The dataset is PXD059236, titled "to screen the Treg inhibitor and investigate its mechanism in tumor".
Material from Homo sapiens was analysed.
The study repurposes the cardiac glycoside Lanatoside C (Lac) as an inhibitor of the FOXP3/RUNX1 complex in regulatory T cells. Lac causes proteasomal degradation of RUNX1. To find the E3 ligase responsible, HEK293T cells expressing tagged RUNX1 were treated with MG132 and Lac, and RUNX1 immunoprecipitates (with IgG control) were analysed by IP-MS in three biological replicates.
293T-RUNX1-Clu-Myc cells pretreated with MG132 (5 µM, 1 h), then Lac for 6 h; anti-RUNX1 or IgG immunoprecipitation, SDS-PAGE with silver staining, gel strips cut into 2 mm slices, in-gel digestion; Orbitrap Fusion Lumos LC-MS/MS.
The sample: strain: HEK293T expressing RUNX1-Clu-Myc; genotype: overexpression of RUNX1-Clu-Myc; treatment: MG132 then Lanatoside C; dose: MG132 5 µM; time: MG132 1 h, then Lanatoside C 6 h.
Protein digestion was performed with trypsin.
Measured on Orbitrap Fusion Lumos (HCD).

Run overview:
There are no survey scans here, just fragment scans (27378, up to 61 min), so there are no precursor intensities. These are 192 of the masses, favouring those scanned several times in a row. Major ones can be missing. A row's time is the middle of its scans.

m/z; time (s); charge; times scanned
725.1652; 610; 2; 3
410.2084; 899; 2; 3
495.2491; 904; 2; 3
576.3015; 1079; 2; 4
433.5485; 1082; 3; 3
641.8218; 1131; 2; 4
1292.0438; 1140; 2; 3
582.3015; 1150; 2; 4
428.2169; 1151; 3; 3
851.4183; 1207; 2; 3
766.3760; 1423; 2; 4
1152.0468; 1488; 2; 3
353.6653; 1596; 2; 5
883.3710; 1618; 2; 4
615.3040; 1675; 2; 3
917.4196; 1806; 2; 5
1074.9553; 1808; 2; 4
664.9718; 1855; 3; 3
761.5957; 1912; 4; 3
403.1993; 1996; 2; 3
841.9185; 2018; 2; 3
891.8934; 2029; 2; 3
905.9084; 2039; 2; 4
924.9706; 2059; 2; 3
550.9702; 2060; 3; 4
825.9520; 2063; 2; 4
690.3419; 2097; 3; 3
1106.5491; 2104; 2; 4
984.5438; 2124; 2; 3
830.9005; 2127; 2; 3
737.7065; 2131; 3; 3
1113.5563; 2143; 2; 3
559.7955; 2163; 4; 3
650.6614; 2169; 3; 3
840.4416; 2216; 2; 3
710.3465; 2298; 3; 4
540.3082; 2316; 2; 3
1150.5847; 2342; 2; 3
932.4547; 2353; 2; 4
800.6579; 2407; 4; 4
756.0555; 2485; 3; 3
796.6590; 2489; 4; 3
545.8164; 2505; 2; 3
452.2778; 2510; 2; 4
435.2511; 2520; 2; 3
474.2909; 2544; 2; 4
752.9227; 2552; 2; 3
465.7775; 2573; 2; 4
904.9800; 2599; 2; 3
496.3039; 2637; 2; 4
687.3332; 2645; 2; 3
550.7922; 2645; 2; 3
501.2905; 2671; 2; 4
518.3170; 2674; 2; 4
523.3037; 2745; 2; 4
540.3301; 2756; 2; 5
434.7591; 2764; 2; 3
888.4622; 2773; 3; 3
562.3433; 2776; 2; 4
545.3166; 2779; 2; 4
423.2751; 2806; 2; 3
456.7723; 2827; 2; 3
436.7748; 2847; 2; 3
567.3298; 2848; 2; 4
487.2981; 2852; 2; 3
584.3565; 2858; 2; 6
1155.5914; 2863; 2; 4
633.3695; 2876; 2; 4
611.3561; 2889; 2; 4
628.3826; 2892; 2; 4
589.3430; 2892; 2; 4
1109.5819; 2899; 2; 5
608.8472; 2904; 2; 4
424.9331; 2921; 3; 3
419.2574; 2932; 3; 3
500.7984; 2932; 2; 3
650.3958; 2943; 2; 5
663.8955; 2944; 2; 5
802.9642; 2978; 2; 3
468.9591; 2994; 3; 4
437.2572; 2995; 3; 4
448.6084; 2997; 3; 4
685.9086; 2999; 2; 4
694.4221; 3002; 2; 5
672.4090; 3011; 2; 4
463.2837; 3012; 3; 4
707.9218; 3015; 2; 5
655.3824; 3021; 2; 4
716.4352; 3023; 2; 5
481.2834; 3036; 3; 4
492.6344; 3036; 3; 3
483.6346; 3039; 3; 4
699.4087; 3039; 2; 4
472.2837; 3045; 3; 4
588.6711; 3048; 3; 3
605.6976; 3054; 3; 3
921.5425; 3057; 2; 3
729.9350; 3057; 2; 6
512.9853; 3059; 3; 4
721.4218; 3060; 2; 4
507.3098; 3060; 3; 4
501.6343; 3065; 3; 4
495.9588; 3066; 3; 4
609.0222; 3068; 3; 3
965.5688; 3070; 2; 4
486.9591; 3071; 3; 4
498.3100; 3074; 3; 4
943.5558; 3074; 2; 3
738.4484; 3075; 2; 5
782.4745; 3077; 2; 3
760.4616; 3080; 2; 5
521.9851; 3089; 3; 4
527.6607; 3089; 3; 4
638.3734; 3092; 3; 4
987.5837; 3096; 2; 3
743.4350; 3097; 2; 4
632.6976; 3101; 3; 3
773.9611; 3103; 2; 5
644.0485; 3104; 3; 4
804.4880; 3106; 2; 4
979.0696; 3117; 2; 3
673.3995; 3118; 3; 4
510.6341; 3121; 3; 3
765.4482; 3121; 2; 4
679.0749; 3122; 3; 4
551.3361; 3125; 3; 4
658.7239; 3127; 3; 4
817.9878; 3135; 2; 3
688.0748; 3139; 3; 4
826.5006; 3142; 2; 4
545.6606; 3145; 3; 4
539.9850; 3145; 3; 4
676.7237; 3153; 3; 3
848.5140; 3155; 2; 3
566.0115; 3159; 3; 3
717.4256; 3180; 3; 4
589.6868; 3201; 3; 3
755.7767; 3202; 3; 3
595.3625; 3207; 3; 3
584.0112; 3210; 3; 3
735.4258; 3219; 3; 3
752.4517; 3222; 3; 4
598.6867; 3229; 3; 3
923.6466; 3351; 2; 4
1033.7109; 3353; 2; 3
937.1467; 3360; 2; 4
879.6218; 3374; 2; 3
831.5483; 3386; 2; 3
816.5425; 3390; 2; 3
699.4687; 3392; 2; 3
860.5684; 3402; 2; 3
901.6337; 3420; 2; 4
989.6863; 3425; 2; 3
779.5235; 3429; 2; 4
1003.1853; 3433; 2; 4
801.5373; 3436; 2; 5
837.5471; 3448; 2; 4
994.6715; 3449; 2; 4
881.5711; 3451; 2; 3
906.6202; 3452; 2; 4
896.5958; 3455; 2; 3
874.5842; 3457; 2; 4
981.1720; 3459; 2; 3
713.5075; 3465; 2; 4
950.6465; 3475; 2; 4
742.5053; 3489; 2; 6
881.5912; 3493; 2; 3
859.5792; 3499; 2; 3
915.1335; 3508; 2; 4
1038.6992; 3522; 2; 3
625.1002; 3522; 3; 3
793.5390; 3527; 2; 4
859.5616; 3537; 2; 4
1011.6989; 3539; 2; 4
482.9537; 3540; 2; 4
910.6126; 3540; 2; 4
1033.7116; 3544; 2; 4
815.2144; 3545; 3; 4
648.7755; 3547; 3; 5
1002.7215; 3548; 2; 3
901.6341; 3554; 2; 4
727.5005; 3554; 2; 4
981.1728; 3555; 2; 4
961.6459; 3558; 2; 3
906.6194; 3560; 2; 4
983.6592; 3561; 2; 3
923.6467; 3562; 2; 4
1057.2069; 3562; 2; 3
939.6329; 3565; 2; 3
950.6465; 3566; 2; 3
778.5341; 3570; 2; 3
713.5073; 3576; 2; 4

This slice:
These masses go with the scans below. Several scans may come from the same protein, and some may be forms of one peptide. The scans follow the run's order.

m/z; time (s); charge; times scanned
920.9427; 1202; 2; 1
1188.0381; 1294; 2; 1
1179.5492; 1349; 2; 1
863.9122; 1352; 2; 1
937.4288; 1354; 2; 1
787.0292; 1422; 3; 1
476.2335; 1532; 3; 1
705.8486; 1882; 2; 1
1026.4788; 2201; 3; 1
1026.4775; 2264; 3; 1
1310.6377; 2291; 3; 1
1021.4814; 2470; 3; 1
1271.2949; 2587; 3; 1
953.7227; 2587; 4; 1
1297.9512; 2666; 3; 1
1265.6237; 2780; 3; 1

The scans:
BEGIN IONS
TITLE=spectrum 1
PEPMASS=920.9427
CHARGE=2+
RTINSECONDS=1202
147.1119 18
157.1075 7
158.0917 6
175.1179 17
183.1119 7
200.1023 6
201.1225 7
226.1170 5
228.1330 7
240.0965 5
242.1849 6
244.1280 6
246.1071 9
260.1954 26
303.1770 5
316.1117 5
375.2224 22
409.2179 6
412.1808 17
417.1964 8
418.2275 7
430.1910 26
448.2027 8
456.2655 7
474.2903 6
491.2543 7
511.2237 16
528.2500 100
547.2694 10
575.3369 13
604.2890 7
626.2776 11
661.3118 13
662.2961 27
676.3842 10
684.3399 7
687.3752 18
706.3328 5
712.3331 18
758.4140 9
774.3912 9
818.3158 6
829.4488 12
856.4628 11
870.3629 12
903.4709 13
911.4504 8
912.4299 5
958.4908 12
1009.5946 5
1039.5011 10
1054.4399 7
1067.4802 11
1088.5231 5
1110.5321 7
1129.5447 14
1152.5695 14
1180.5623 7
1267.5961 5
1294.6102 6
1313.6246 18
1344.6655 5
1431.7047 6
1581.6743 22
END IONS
ID: RQQDPSPGSNLGGGDDLK
Reliability: very strong
From: Isoform 2 of Core-binding factor subunit beta (CBFB, Q13951-2)
Assigned peaks:
  147.1119 y(1)
  228.1330 int NL
  242.1849 y(2)-H2O
  260.1954 y(2)
  375.2224 y(3)
  511.2237 b(4)-NH3
  528.2500 b(4)
  547.2694 y(5)
  604.2890 y(6)
  661.3118 y(7)
  684.3399 a(6)
  712.3331 b(6)
  774.3912 y(8)
  912.4299 p-NH3^2+
  1067.4802 b(10)
  1129.5447 y(12)
  1152.5695 a(11)
  1180.5623 b(11)
  1294.6102 b(13)
  1313.6246 y(14)
  1581.6743 b(16)

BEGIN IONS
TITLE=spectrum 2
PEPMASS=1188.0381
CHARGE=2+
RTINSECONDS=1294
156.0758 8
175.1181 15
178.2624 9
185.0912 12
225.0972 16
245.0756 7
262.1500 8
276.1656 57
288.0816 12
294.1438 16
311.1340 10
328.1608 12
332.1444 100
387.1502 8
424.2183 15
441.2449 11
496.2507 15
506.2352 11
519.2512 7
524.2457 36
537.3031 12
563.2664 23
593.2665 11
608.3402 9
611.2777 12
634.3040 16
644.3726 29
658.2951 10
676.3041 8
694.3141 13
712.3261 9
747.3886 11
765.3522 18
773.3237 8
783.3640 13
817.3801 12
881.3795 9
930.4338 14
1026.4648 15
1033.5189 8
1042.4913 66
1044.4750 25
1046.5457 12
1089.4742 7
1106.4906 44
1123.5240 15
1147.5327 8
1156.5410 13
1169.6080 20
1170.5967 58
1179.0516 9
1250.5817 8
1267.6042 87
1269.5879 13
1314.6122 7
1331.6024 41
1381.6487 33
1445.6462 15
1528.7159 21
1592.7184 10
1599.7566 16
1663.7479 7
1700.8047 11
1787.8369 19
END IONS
ID: ASLN[Deamidated]HSTAFNPQPQSQM[Oxidation]QDTR
Reliability: strong
From: Runt-related transcription factor 1 (RUNX1, Q01196)
Assigned peaks:
  175.1181 y(1)
  276.1656 y(2)
  496.2507 a(5)
  506.2352 b(5)-H2O
  519.2512 y(4)
  524.2457 b(5)
  593.2665 b(6)-H2O
  611.2777 b(6)
  694.3141 b(7)-H2O
  712.3261 b(7)
  765.3522 b(8)-H2O
  783.3640 b(8)
  817.3801 y(7)-CH4SO
  881.3795 y(7)
  930.4338 b(9)
  1026.4648 b(10)-H2O
  1042.4913 y(9)-CH4SO
  1044.4750 b(10)
  1106.4906 y(9)
  1123.5240 b(11)-H2O
  1267.6042 y(11)-CH4SO
  1269.5879 b(12)
  1331.6024 y(11)
  1381.6487 y(12)-CH4SO
  1445.6462 y(12)
  1528.7159 y(13)-CH4SO
  1592.7184 y(13)
  1599.7566 y(14)-CH4SO
  1663.7479 y(14)
  1700.8047 y(15)-CH4SO
  1787.8369 y(16)-CH4SO

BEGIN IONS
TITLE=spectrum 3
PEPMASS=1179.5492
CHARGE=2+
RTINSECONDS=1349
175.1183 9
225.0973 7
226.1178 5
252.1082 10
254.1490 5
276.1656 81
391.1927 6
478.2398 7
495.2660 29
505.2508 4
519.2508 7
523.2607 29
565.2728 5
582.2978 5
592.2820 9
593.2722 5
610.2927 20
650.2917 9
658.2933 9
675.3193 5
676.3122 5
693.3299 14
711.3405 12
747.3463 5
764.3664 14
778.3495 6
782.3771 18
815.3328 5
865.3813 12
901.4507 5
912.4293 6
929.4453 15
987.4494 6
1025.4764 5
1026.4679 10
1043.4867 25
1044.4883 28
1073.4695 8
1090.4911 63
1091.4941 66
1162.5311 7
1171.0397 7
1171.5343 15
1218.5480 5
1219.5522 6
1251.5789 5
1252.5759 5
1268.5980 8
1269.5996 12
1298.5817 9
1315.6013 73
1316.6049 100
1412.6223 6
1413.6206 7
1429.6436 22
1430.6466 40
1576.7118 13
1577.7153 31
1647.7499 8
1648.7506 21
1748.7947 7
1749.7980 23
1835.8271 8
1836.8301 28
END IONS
Against scan 2, this peptide measures about 16.98 Da lighter. Recurring here: scan 2's y(1), y(2) and y(4).
ID: ASLNHSTAFNPQPQSQMQDTR
Reliability: very strong
From: Runt-related transcription factor 1 (RUNX1, Q01196)
Assigned peaks:
  175.1183 y(1)
  225.0973 int HS
  226.1178 int PQ
  252.1082 int NH
  254.1490 b(3)-H2O
  276.1656 y(2)
  391.1927 y(3)
  495.2660 a(5)
  505.2508 b(5)-H2O
  519.2508 y(4)
  523.2607 b(5)
  582.2978 a(6)
  592.2820 b(6)-H2O
  593.2722 b(6)-NH3
  610.2927 b(6)
  650.2917 y(5)
  693.3299 b(7)-H2O
  711.3405 b(7)
  764.3664 b(8)-H2O
  778.3495 y(6)
  782.3771 b(8)
  865.3813 y(7)
  901.4507 a(9)
  929.4453 b(9)
  1025.4764 b(10)-H2O
  1026.4679 b(10)-NH3
  1043.4867 b(10)
  1044.4883 b(10) iso1
  1073.4695 y(9)-NH3
  1090.4911 y(9)
  1091.4941 y(9) iso1
  1171.0397 p-NH3^2+
  1171.5343 p-NH3^2+ iso1
  1218.5480 y(10)
  1219.5522 y(10) iso1
  1251.5789 b(12)-NH3
  1252.5759 b(12)-NH3 iso1
  1268.5980 b(12)
  1298.5817 y(11)-NH3
  1315.6013 y(11)
  1316.6049 y(11) iso1
  1412.6223 y(12)-NH3
  1413.6206 y(12)-NH3 iso1
  1429.6436 y(12)
  1576.7118 y(13)
  1647.7499 y(14)
  1748.7947 y(15)
  1835.8271 y(16)

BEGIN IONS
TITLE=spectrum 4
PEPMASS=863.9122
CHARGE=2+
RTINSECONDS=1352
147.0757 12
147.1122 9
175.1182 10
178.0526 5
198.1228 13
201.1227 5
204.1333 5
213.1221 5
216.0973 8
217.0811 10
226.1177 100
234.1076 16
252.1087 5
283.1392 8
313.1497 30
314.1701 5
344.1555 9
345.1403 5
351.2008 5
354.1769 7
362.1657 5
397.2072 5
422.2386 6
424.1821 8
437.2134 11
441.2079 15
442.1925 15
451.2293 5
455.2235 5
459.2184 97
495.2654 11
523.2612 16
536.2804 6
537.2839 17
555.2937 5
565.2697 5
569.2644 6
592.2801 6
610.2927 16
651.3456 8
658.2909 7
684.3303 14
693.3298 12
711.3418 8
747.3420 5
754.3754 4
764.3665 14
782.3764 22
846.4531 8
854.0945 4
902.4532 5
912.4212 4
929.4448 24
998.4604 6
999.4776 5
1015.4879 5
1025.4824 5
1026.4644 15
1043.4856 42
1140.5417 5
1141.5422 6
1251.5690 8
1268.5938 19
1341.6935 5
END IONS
Against scan 3, the neutral mass is about 631.27 Da lighter. The peaks in common include that scan's b(5), b(6), b(7), b(8), b(9), b(10) and b(12). Moved by the same mass: that scan's y(6) to 147.0757 (y(1) here), y(7) to 234.1076 (y(2) here), y(9) to 459.2184 (y(4) here), y(11) to 684.3303 (y(6) here).
ID: ASLNHSTAFNPQPQSQ
Reliability: very strong
From: Runt-related transcription factor 1 (RUNX1, Q01196)
Assigned peaks:
  147.0757 y(1)
  198.1228 int PQ-CO
  201.1227 int SL
  216.0973 y(2)-H2O
  217.0811 y(2)-NH3
  226.1177 int PQ
  234.1076 y(2)
  252.1087 int NH
  313.1497 int PQS
  344.1555 y(3)-H2O
  345.1403 y(3)-NH3
  354.1769 int QPQ
  362.1657 y(3)
  437.2134 int NPQP
  441.2079 y(4)-H2O
  442.1925 y(4)-NH3
  451.2293 int PQPQ
  459.2184 y(4)
  495.2654 a(5)
  523.2612 b(5)
  569.2644 y(5)-H2O
  592.2801 b(6)-H2O
  610.2927 b(6)
  684.3303 y(6)
  693.3298 b(7)-H2O
  711.3418 b(7)
  764.3665 b(8)-H2O
  782.3764 b(8)
  912.4212 b(9)-NH3
  929.4448 b(9)
  998.4604 y(9)-H2O
  1015.4879 a(10)
  1025.4824 b(10)-H2O
  1026.4644 b(10)-NH3
  1043.4856 b(10)
  1140.5417 b(11)
  1141.5422 b(11) iso1
  1251.5690 b(12)-NH3
  1268.5938 b(12)

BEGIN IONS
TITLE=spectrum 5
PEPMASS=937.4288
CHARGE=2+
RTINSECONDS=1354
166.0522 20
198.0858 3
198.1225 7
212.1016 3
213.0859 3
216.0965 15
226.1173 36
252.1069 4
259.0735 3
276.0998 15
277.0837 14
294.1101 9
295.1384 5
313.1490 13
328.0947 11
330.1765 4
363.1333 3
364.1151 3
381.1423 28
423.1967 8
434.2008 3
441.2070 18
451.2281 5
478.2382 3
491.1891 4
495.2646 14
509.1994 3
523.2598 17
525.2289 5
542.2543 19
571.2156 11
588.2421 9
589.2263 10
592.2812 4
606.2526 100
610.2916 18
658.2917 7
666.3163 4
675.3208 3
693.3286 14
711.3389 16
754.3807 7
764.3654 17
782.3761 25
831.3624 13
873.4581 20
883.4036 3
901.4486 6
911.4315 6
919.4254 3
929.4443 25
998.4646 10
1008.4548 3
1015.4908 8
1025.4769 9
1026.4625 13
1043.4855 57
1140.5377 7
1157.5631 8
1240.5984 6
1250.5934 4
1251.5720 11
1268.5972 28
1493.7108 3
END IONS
Relative to scan 4, the neutral mass is about 147.03 Da heavier. The peaks in common include that scan's b(5), b(6), b(7), b(8), b(9), b(10), b(11) and b(12). Shifted by that mass: scan 4's y(1) to 294.1101 (y(2) here), y(2) to 381.1423 (y(3) here), y(3) to 509.1994 (y(4) here), y(4) to 606.2526 (y(5) here), y(6) to 831.3624 (y(7) here).
ID: ASLNHSTAFNPQPQSQM[Oxidation]
Reliability: very strong
From: Runt-related transcription factor 1 (RUNX1, Q01196)
Assigned peaks:
  166.0522 y(1)
  198.0858 int QS-H2O
  198.1225 int PQ-CO
  212.1016 int NP
  216.0965 int QS
  226.1173 int PQ
  252.1069 int NH
  276.0998 y(2)-H2O
  277.0837 y(2)-NH3
  294.1101 y(2)
  295.1384 int PQS-H2O
  313.1490 int PQS
  363.1333 y(3)-H2O
  364.1151 y(3)-NH3
  381.1423 y(3)
  434.2008 int TAFN
  441.2070 int QPQS
  451.2281 int PQPQ
  491.1891 y(4)-H2O
  495.2646 a(5)
  509.1994 y(4)
  523.2598 b(5)
  542.2543 y(5)-CH4SO
  588.2421 y(5)-H2O
  589.2263 y(5)-NH3
  592.2812 b(6)-H2O
  606.2526 y(5)
  610.2916 b(6)
  666.3163 int PQPQSQ
  693.3286 b(7)-H2O
  711.3389 b(7)
  754.3807 a(8)
  764.3654 b(8)-H2O
  782.3761 b(8)
  831.3624 y(7)
  901.4486 a(9)
  911.4315 b(9)-H2O
  929.4443 b(9)
  1015.4908 a(10)
  1025.4769 b(10)-H2O
  1026.4625 b(10)-NH3
  1043.4855 b(10)
  1140.5377 b(11)
  1240.5984 a(12)
  1250.5934 b(12)-H2O
  1251.5720 b(12)-NH3
  1268.5972 b(12)
  1493.7108 b(14)

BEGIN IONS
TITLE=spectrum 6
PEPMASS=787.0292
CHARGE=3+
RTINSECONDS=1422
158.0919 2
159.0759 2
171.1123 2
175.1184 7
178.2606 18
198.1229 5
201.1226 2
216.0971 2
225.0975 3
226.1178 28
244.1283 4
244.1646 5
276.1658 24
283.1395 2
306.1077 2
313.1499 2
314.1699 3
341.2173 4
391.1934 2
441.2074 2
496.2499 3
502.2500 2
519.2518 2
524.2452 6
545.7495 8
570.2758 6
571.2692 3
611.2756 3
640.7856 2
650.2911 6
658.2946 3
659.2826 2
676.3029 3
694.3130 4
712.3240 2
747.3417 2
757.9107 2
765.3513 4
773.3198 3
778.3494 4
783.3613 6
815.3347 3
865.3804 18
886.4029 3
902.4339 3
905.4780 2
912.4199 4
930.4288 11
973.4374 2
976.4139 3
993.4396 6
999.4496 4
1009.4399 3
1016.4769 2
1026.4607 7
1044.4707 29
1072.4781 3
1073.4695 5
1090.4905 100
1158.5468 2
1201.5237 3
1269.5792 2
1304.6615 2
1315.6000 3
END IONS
Against scan 3, the neutral mass is about 0.98 Da heavier. Recurring here: scan 3's y(2), y(3), y(4), y(5), y(6), y(7), y(9) and y(11). Shifted by that mass: that scan's b(5) to 524.2452, b(6) to 611.2756, b(7) to 712.3240, b(8) to 783.3613, b(9) to 930.4288.
ID: ASLN[Deamidated]HSTAFNPQPQSQMQDTR
Reliability: strong
From: Runt-related transcription factor 1 (RUNX1, Q01196)
Assigned peaks:
  158.0919 y(1)-NH3
  159.0759 b(2)
  175.1184 y(1)
  198.1229 int PQ-CO
  201.1226 int SL
  216.0971 int QS
  225.0975 int HS
  226.1178 int PQ
  244.1646 a(3)
  276.1658 y(2)
  313.1499 int PQS
  391.1934 y(3)
  441.2074 int QPQS
  496.2499 a(5)
  519.2518 y(4)
  524.2452 b(5)
  545.7495 y(9)^2+
  571.2692 b(11)^2+
  611.2756 b(6)
  650.2911 y(5)
  694.3130 b(7)-H2O
  712.3240 b(7)
  765.3513 b(8)-H2O
  778.3494 y(6)
  783.3613 b(8)
  865.3804 y(7)
  902.4339 a(9)
  912.4199 b(9)-H2O
  930.4288 b(9)
  976.4139 y(8)-NH3
  993.4396 y(8)
  1016.4769 a(10)
  1026.4607 b(10)-H2O
  1044.4707 b(10)
  1072.4781 y(9)-H2O
  1073.4695 y(9)-NH3
  1090.4905 y(9)
  1201.5237 y(10)-NH3
  1269.5792 b(12)
  1315.6000 y(11)

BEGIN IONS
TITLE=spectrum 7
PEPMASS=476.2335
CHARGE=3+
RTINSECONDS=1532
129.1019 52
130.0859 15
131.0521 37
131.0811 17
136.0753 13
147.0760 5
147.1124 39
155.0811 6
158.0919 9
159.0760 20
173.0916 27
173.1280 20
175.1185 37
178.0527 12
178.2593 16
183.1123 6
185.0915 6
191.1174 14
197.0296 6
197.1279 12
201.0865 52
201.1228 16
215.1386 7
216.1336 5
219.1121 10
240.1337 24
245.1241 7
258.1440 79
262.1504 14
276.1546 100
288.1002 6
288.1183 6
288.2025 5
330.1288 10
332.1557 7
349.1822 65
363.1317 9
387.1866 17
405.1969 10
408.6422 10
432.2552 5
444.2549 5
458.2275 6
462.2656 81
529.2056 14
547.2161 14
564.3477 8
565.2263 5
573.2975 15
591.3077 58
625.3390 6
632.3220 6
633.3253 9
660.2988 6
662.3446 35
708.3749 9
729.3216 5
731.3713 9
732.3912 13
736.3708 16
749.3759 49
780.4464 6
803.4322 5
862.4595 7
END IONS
ID: ASGM[Oxidation]TTLSAELSSR
Reliability: very strong
From: Runt-related transcription factor 1 (RUNX1, Q01196)
Assigned peaks:
  131.0811 a(2)
  158.0919 y(1)-NH3
  159.0760 b(2)
  175.1185 y(1)
  245.1241 y(2)-NH3
  262.1504 y(2)
  288.1183 int SAE
  332.1557 y(3)-NH3
  349.1822 y(3)
  363.1317 b(4)
  444.2549 y(4)-H2O
  462.2656 y(4)
  547.2161 b(6)-H2O
  565.2263 b(6)
  573.2975 y(5)-H2O
  591.3077 y(5)
  660.2988 b(7)-H2O
  662.3446 y(6)
  731.3713 y(7)-H2O
  749.3759 y(7)
  862.4595 y(8)

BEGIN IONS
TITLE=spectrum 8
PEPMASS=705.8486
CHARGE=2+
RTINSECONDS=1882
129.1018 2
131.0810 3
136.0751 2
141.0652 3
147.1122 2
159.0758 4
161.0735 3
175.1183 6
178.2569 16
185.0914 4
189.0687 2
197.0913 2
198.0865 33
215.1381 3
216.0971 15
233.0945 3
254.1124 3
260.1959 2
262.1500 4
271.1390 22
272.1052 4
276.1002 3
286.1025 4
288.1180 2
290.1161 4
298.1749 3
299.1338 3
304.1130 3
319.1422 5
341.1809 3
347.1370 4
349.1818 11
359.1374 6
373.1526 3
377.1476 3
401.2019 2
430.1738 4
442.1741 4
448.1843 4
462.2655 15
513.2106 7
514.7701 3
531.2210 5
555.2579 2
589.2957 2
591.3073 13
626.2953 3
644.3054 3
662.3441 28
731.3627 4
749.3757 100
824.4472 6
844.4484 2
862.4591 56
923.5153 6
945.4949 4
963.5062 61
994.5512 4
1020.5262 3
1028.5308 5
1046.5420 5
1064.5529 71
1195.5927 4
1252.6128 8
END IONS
Relative to scan 7, this peptide measures about 16.00 Da lighter. Recurring here: scan 7's y(1), y(2), y(3), y(4), y(5), y(6), y(7) and y(8). Shifted by that mass: that scan's b(4) to 347.1370.
ID: ASGMTTLSAELSSR
Reliability: very strong
From: Runt-related transcription factor 1 (RUNX1, Q01196)
Assigned peaks:
  131.0810 a(2)
  141.0652 b(2)-H2O
  159.0758 b(2)
  161.0735 int GM-CO
  175.1183 y(1)
  189.0687 int GM
  198.0865 b(3)-H2O
  215.1381 int TL
  216.0971 b(3)
  233.0945 int MT
  262.1500 y(2)
  272.1052 int GMT-H2O
  276.1002 int SGM
  288.1180 int SAE
  290.1161 int GMT
  319.1422 a(4)
  347.1370 b(4)
  349.1818 y(3)
  377.1476 int SGMT
  401.2019 int LSAE
  430.1738 b(5)-H2O
  448.1843 b(5)
  462.2655 y(4)
  531.2210 b(6)-H2O
  589.2957 y(11)-H2O^2+
  591.3073 y(5)
  644.3054 b(7)-H2O
  662.3441 y(6)
  731.3627 y(7)-H2O
  749.3757 y(7)
  844.4484 y(8)-H2O
  862.4591 y(8)
  945.4949 y(9)-H2O
  963.5062 y(9)
  1046.5420 y(10)-H2O
  1064.5529 y(10)
  1195.5927 y(11)
  1252.6128 y(12)

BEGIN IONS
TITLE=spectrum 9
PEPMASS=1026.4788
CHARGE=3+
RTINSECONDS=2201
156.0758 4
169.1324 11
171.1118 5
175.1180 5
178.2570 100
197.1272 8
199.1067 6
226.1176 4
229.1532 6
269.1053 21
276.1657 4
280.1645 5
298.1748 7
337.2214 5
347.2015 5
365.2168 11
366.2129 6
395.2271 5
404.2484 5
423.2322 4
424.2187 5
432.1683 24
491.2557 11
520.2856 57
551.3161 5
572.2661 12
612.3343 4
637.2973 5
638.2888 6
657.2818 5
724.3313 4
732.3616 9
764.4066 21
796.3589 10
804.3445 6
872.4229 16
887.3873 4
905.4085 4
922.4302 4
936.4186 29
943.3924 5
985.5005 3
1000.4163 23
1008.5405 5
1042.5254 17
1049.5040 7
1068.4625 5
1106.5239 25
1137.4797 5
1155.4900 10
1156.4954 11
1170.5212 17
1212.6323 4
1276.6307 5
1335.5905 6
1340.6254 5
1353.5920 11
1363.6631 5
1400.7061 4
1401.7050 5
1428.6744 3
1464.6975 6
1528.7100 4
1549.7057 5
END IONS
ID: MHYPGAFTYSPTPVTSGIGIGM[Oxidation]SAM[Oxidation]GSATR
Reliability: very strong
From: Runt-related transcription factor 1 (RUNX1, Q01196)
Assigned peaks:
  175.1180 y(1)
  226.1176 int PGA
  269.1053 b(2)
  276.1657 y(2)
  280.1645 int TPV-H2O
  298.1748 int TPV
  347.2015 y(3)
  395.2271 int PTPV
  432.1683 b(3)
  491.2557 y(5)
  637.2973 int PGAFTY
  638.2888 y(6)
  657.2818 b(6)
  732.3616 y(8)-CH4SO
  796.3589 y(8)
  804.3445 b(7)
  887.3873 b(8)-H2O
  936.4186 y(10)-CH4SO
  943.3924 y(9)
  1000.4163 y(10)
  1049.5040 y(11)-CH4SO
  1068.4625 b(9)
  1106.5239 y(12)-CH4SO
  1137.4797 b(10)-H2O
  1155.4900 b(10)
  1156.4954 b(10) iso1
  1170.5212 y(12)
  1276.6307 y(14)-CH4SO
  1335.5905 b(12)-H2O
  1340.6254 y(14)
  1353.5920 b(12)
  1363.6631 y(15)-CH4SO
  1464.6975 y(29)-H2O^2+
  1528.7100 y(16)
  1549.7057 b(14)

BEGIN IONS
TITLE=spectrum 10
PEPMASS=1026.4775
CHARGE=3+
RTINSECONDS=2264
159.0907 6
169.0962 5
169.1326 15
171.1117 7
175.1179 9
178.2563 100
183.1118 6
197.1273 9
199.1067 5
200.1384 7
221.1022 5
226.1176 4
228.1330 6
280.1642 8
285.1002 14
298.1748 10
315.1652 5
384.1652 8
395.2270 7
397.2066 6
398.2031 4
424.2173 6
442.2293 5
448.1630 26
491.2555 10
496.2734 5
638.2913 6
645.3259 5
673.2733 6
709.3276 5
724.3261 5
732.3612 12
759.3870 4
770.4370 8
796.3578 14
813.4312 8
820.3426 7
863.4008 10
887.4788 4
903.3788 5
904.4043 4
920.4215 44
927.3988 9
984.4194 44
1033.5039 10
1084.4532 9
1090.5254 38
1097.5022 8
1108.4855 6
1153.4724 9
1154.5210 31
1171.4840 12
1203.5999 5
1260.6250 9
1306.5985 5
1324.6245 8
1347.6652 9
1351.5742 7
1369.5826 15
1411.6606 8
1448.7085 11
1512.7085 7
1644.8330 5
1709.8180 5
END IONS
Same precursor as scan 9. A modification may sit on another residue here, which would move the fragments between the two sites. The peaks in common include scan 9's y(1), y(5), y(6) and y(8).
ID: M[Oxidation]HYPGAFTYSPTPVTSGIGIGMSAM[Oxidation]GSATR
Reliability: very strong
From: Runt-related transcription factor 1 (RUNX1, Q01196)
Assigned peaks:
  175.1179 y(1)
  221.1022 b(2)-CH4SO
  226.1176 int PGA
  228.1330 int GIG
  280.1642 int TPV-H2O
  285.1002 b(2)
  298.1748 int TPV
  315.1652 int SGIG
  384.1652 b(3)-CH4SO
  395.2270 int PTPV
  442.2293 int PVTSG
  448.1630 b(3)
  491.2555 y(5)
  496.2734 int PTPVT
  638.2913 y(6)
  645.3259 y(7)-CH4SO
  673.2733 b(6)
  709.3276 y(7)
  732.3612 y(8)-CH4SO
  796.3578 y(8)
  820.3426 b(7)
  863.4008 y(9)-CH4SO
  903.3788 b(8)-H2O
  920.4215 y(10)-CH4SO
  927.3988 y(9)
  984.4194 y(10)
  1033.5039 y(11)-CH4SO
  1084.4532 b(9)
  1090.5254 y(12)-CH4SO
  1097.5022 y(11)
  1153.4724 b(10)-H2O
  1154.5210 y(12)
  1171.4840 b(10)
  1260.6250 y(14)-CH4SO
  1324.6245 y(14)
  1347.6652 y(15)-CH4SO
  1351.5742 b(12)-H2O
  1369.5826 b(12)
  1411.6606 y(15)
  1448.7085 y(16)-CH4SO
  1512.7085 y(16)
  1644.8330 y(18)-CH4SO

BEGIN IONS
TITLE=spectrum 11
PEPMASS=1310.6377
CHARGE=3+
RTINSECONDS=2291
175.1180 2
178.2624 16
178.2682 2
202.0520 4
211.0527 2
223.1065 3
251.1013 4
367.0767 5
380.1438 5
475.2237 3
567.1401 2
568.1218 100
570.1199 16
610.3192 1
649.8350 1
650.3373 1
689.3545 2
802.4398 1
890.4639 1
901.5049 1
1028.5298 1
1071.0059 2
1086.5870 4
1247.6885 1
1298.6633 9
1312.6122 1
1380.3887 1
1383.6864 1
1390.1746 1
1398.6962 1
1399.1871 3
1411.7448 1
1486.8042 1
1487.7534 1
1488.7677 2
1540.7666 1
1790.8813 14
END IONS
ID: VALDFEQEM[Oxidation]ATVASSSSLEKSYELPDGQVITIGNER
Reliability: strong
From: POTE ankyrin domain family member F (POTEF, A5A3E0)
Assigned peaks:
  175.1180 y(1)
  475.2237 y(4)
  649.8350 y(12)^2+
  650.3373 y(12)^2+ iso1
  689.3545 y(6)
  802.4398 y(7)
  901.5049 y(8)
  1086.5870 y(10)
  1298.6633 y(12)
  1411.7448 y(13)
  1790.8813 y(16)

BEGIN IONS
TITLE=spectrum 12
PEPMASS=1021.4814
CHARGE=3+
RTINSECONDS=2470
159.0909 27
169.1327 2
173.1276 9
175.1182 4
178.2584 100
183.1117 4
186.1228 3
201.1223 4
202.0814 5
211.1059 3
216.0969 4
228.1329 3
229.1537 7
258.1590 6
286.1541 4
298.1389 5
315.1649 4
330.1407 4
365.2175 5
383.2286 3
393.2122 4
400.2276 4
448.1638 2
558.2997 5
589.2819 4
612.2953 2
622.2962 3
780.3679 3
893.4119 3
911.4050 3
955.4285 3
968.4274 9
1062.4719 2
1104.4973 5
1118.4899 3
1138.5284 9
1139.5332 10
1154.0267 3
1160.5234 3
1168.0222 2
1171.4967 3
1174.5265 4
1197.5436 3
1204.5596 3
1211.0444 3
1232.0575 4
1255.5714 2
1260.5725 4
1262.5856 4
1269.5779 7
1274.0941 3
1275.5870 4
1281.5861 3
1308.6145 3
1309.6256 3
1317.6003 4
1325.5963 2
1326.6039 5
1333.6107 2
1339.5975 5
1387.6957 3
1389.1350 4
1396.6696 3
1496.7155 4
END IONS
ID: M[Oxidation]HYPGAFTYSPTPVTSGIGIGMSAMGSATR via the M+1 peak
Reliability: strong
From: Runt-related transcription factor 1 (RUNX1, Q01196)
Assigned peaks:
  175.1182 y(1)
  258.1590 y(2)-H2O
  448.1638 b(3)
  622.2962 y(6)
  780.3679 y(8)
  911.4050 y(9)
  968.4274 y(10)
  1138.5284 y(12)
  1139.5332 y(12) iso1
  1496.7155 y(16)

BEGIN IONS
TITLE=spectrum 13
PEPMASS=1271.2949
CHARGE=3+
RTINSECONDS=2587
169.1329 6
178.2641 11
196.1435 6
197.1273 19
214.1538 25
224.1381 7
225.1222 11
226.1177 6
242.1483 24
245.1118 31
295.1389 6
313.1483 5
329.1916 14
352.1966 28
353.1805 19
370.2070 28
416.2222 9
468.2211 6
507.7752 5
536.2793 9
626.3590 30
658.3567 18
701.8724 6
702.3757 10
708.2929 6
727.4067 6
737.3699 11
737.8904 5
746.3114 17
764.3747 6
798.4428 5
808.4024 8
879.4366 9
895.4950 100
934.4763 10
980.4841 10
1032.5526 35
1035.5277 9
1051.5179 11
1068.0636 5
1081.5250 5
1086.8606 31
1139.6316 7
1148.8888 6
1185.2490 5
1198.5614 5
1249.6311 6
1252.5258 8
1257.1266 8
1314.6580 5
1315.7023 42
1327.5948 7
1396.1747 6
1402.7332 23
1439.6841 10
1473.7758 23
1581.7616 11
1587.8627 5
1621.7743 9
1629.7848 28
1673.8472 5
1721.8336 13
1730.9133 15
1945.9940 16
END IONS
ID: QIQPSPPWSYDQSYQYLGSIASPSVHPATPISPGR
Reliability: very strong
From: Runt-related transcription factor 1 (RUNX1, Q01196)
Assigned peaks:
  214.1538 a(2)
  224.1381 b(2)-H2O
  225.1222 b(2)-NH3
  226.1177 int QP
  242.1483 b(2)
  295.1389 int QPS-H2O
  313.1483 int QPS
  329.1916 y(3)
  352.1966 b(3)-H2O
  353.1805 b(3)-NH3
  370.2070 b(3)
  416.2222 y(4)
  468.2211 int SPPW
  507.7752 y(10)-H2O^2+
  536.2793 b(5)-H2O
  626.3590 y(6)
  658.3567 y(13)^2+
  701.8724 y(14)^2+
  702.3757 y(14)^2+ iso1
  727.4067 y(7)
  746.3114 int PPWSYD
  798.4428 y(8)
  895.4950 y(9)
  934.4763 b(8)
  1032.5526 y(10)
  1068.0636 y(21)^2+
  1257.1266 y(24)^2+
  1314.6580 y(25)^2+
  1315.7023 y(13)
  1396.1747 y(26)^2+
  1402.7332 y(14)
  1439.6841 y(27)^2+
  1473.7758 y(15)
  1629.7848 y(30)^2+
  1721.8336 y(32)^2+
  1730.9133 y(18)

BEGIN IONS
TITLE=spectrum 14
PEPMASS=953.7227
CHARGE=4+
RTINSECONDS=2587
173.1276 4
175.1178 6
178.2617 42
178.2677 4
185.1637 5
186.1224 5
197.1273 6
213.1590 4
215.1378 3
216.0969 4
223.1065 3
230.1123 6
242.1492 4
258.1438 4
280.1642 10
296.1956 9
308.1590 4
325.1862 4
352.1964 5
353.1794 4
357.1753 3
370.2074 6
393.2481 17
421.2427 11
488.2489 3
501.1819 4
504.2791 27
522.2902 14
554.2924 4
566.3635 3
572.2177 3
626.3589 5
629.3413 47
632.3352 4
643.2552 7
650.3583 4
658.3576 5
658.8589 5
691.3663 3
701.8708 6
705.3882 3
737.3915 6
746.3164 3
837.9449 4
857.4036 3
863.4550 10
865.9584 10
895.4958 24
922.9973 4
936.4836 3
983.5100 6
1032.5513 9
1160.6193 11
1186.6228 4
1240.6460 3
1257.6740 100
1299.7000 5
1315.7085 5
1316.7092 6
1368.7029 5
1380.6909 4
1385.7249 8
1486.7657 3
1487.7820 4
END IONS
The same neutral mass as scan 13, at another charge and at about the same time. The peaks in common include that scan's b(2), b(3), y(6), y(9), y(10), y(13), y(13)^2+ and y(14)^2+.
ID: QIQPSPPWSYDQSYQYLGSIASPSVHPATPISPGR
Reliability: strong
From: Runt-related transcription factor 1 (RUNX1, Q01196)
Assigned peaks:
  175.1178 y(1)
  242.1492 b(2)
  352.1964 b(3)-H2O
  353.1794 b(3)-NH3
  370.2074 b(3)
  554.2924 b(5)
  626.3589 y(6)
  658.3576 y(13)^2+
  658.8589 y(13)^2+ iso1
  701.8708 y(14)^2+
  737.3915 y(15)^2+
  865.9584 y(18)^2+
  895.4958 y(9)
  1032.5513 y(10)
  1315.7085 y(13)
  1316.7092 y(13) iso1

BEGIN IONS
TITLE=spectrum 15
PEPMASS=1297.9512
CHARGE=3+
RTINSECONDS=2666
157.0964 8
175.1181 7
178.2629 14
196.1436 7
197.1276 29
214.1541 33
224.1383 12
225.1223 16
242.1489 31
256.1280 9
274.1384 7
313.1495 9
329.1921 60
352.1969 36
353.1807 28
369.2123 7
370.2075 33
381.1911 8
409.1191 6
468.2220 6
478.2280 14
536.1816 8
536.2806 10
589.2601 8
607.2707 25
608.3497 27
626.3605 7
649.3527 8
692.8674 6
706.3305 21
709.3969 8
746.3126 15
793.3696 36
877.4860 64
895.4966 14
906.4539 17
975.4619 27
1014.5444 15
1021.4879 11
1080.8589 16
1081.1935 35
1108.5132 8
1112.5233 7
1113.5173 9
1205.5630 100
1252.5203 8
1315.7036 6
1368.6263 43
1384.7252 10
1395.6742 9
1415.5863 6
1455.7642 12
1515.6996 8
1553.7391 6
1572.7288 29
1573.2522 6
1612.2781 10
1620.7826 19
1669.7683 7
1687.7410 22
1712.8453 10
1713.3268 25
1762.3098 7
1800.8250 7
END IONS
Relative to scan 13, the neutral mass is about 79.97 Da heavier. Shared peaks include scan 13's b(2), b(3) and y(3). Shifted by that mass: scan 13's y(6) to 706.3305, y(9) to 975.4619, y(10) to 1112.5233, y(13) to 1395.6742, y(15) to 1553.7391.
ID: QIQPSPPWSYDQSYQYLGSIASPSVHPATPIS[Phospho]PGR
Reliability: strong
From: Runt-related transcription factor 1 (RUNX1, Q01196)
Assigned peaks:
  175.1181 y(1)
  214.1541 a(2)
  224.1383 b(2)-H2O
  225.1223 b(2)-NH3
  242.1489 b(2)
  256.1280 int ASP
  313.1495 int QPS
  329.1921 y(3)
  352.1969 b(3)-H2O
  353.1807 b(3)-NH3
  369.2123 int IASP
  370.2075 b(3)
  381.1911 int PPW
  468.2220 int SPPW
  536.2806 b(5)-H2O
  608.3497 y(6)-H3PO4
  649.3527 y(13)-H3PO4^2+
  692.8674 y(14)-H3PO4^2+
  706.3305 y(6)
  709.3969 y(7)-H3PO4
  746.3126 int PPWSYD
  877.4860 y(9)-H3PO4
  975.4619 y(9)
  1014.5444 y(10)-H3PO4
  1112.5233 y(10)
  1113.5173 y(10) iso1
  1384.7252 y(14)-H3PO4
  1395.6742 y(13)
  1455.7642 y(15)-H3PO4
  1553.7391 y(15)
  1572.7288 y(28)^2+
  1620.7826 y(30)-H3PO4^2+
  1669.7683 y(30)^2+
  1712.8453 y(32)-H3PO4^2+

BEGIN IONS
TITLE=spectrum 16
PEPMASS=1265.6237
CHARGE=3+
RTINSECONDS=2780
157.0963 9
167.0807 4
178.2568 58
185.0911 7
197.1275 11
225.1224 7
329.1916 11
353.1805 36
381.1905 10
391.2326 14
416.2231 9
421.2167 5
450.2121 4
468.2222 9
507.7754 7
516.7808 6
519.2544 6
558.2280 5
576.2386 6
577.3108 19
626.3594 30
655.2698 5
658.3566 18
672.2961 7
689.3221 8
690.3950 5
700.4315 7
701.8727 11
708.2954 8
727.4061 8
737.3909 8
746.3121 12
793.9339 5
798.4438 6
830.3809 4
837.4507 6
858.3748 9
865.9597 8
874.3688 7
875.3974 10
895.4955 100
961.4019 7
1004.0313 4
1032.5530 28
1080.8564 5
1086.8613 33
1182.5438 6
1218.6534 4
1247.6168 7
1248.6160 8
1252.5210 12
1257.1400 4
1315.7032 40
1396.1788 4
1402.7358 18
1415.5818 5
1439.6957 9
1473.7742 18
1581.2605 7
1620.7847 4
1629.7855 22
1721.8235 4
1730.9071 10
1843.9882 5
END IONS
Compared with scan 14, the neutral mass is about 17.01 Da lighter. The peaks in common include that scan's y(6), y(9), y(10), y(13), y(13)^2+, y(14)^2+, y(15)^2+ and y(18)^2+.
ID: [Gln->pyro-Glu]-QIQPSPPWSYDQSYQYLGSIASPSVHPATPISPGR
Reliability: very strong
From: Runt-related transcription factor 1 (RUNX1, Q01196)
Assigned peaks:
  157.0963 int PS-CO
  167.0807 int PS-H2O
  185.0911 int PS
  197.1275 a(2)
  225.1224 b(2)
  329.1916 y(3)
  353.1805 b(3)
  381.1905 int PPW
  416.2231 y(4)
  421.2167 int PSVH
  468.2222 int SPPW
  507.7754 y(10)-H2O^2+
  516.7808 y(10)^2+
  519.2544 b(5)-H2O
  626.3594 y(6)
  658.3566 y(13)^2+
  701.8727 y(14)^2+
  727.4061 y(7)
  737.3909 y(15)^2+
  746.3121 int PPWSYD
  793.9339 y(16)^2+
  798.4438 y(8)
  837.4507 y(17)^2+
  865.9597 y(18)^2+
  895.4955 y(9)
  1004.0313 y(20)^2+
  1032.5530 y(10)
  1218.6534 y(12)
  1248.6160 y(24)-NH3^2+
  1257.1400 y(24)^2+
  1315.7032 y(13)
  1396.1788 y(26)^2+
  1402.7358 y(14)
  1439.6957 y(27)^2+
  1473.7742 y(15)
  1581.2605 y(29)^2+
  1620.7847 y(30)-H2O^2+
  1629.7855 y(30)^2+
  1721.8235 y(32)^2+
  1730.9071 y(18)
  1843.9882 y(19)

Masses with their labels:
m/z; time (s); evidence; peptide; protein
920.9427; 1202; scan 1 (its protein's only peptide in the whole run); RQQDPSPGSNLGGGDDLK; CBFB (rests on one peptide)
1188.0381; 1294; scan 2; ASLN[Deamidated]HSTAFNPQPQSQM[Oxidation]QDTR; RUNX1
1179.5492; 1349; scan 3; ASLNHSTAFNPQPQSQMQDTR; RUNX1
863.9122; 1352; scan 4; ASLNHSTAFNPQPQSQ; RUNX1
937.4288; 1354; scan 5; ASLNHSTAFNPQPQSQM[Oxidation]; RUNX1
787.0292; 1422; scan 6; ASLN[Deamidated]HSTAFNPQPQSQMQDTR; RUNX1
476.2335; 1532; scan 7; ASGM[Oxidation]TTLSAELSSR; RUNX1
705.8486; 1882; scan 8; ASGMTTLSAELSSR; RUNX1
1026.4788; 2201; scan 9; MHYPGAFTYSPTPVTSGIGIGM[Oxidation]SAM[Oxidation]GSATR; RUNX1
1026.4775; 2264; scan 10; M[Oxidation]HYPGAFTYSPTPVTSGIGIGMSAM[Oxidation]GSATR; RUNX1
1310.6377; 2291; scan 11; VALDFEQEM[Oxidation]ATVASSSSLEKSYELPDGQVITIGNER; POTEF
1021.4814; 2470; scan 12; M[Oxidation]HYPGAFTYSPTPVTSGIGIGMSAMGSATR via the M+1 peak; RUNX1
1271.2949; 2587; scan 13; QIQPSPPWSYDQSYQYLGSIASPSVHPATPISPGR; RUNX1
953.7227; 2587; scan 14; QIQPSPPWSYDQSYQYLGSIASPSVHPATPISPGR; RUNX1
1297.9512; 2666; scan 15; QIQPSPPWSYDQSYQYLGSIASPSVHPATPIS[Phospho]PGR; RUNX1
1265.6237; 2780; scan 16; [Gln->pyro-Glu]-QIQPSPPWSYDQSYQYLGSIASPSVHPATPISPGR; RUNX1

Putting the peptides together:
- Scans 2, 3, 4, 5, 6, 7, 8, 9, 10, 12, 13, 14, 15 and 16: 6 peptides of Runt-related transcription factor 1 (RUNX1, Q01196). These scans cover residues 224-293 and 320-349 of its 453 residues.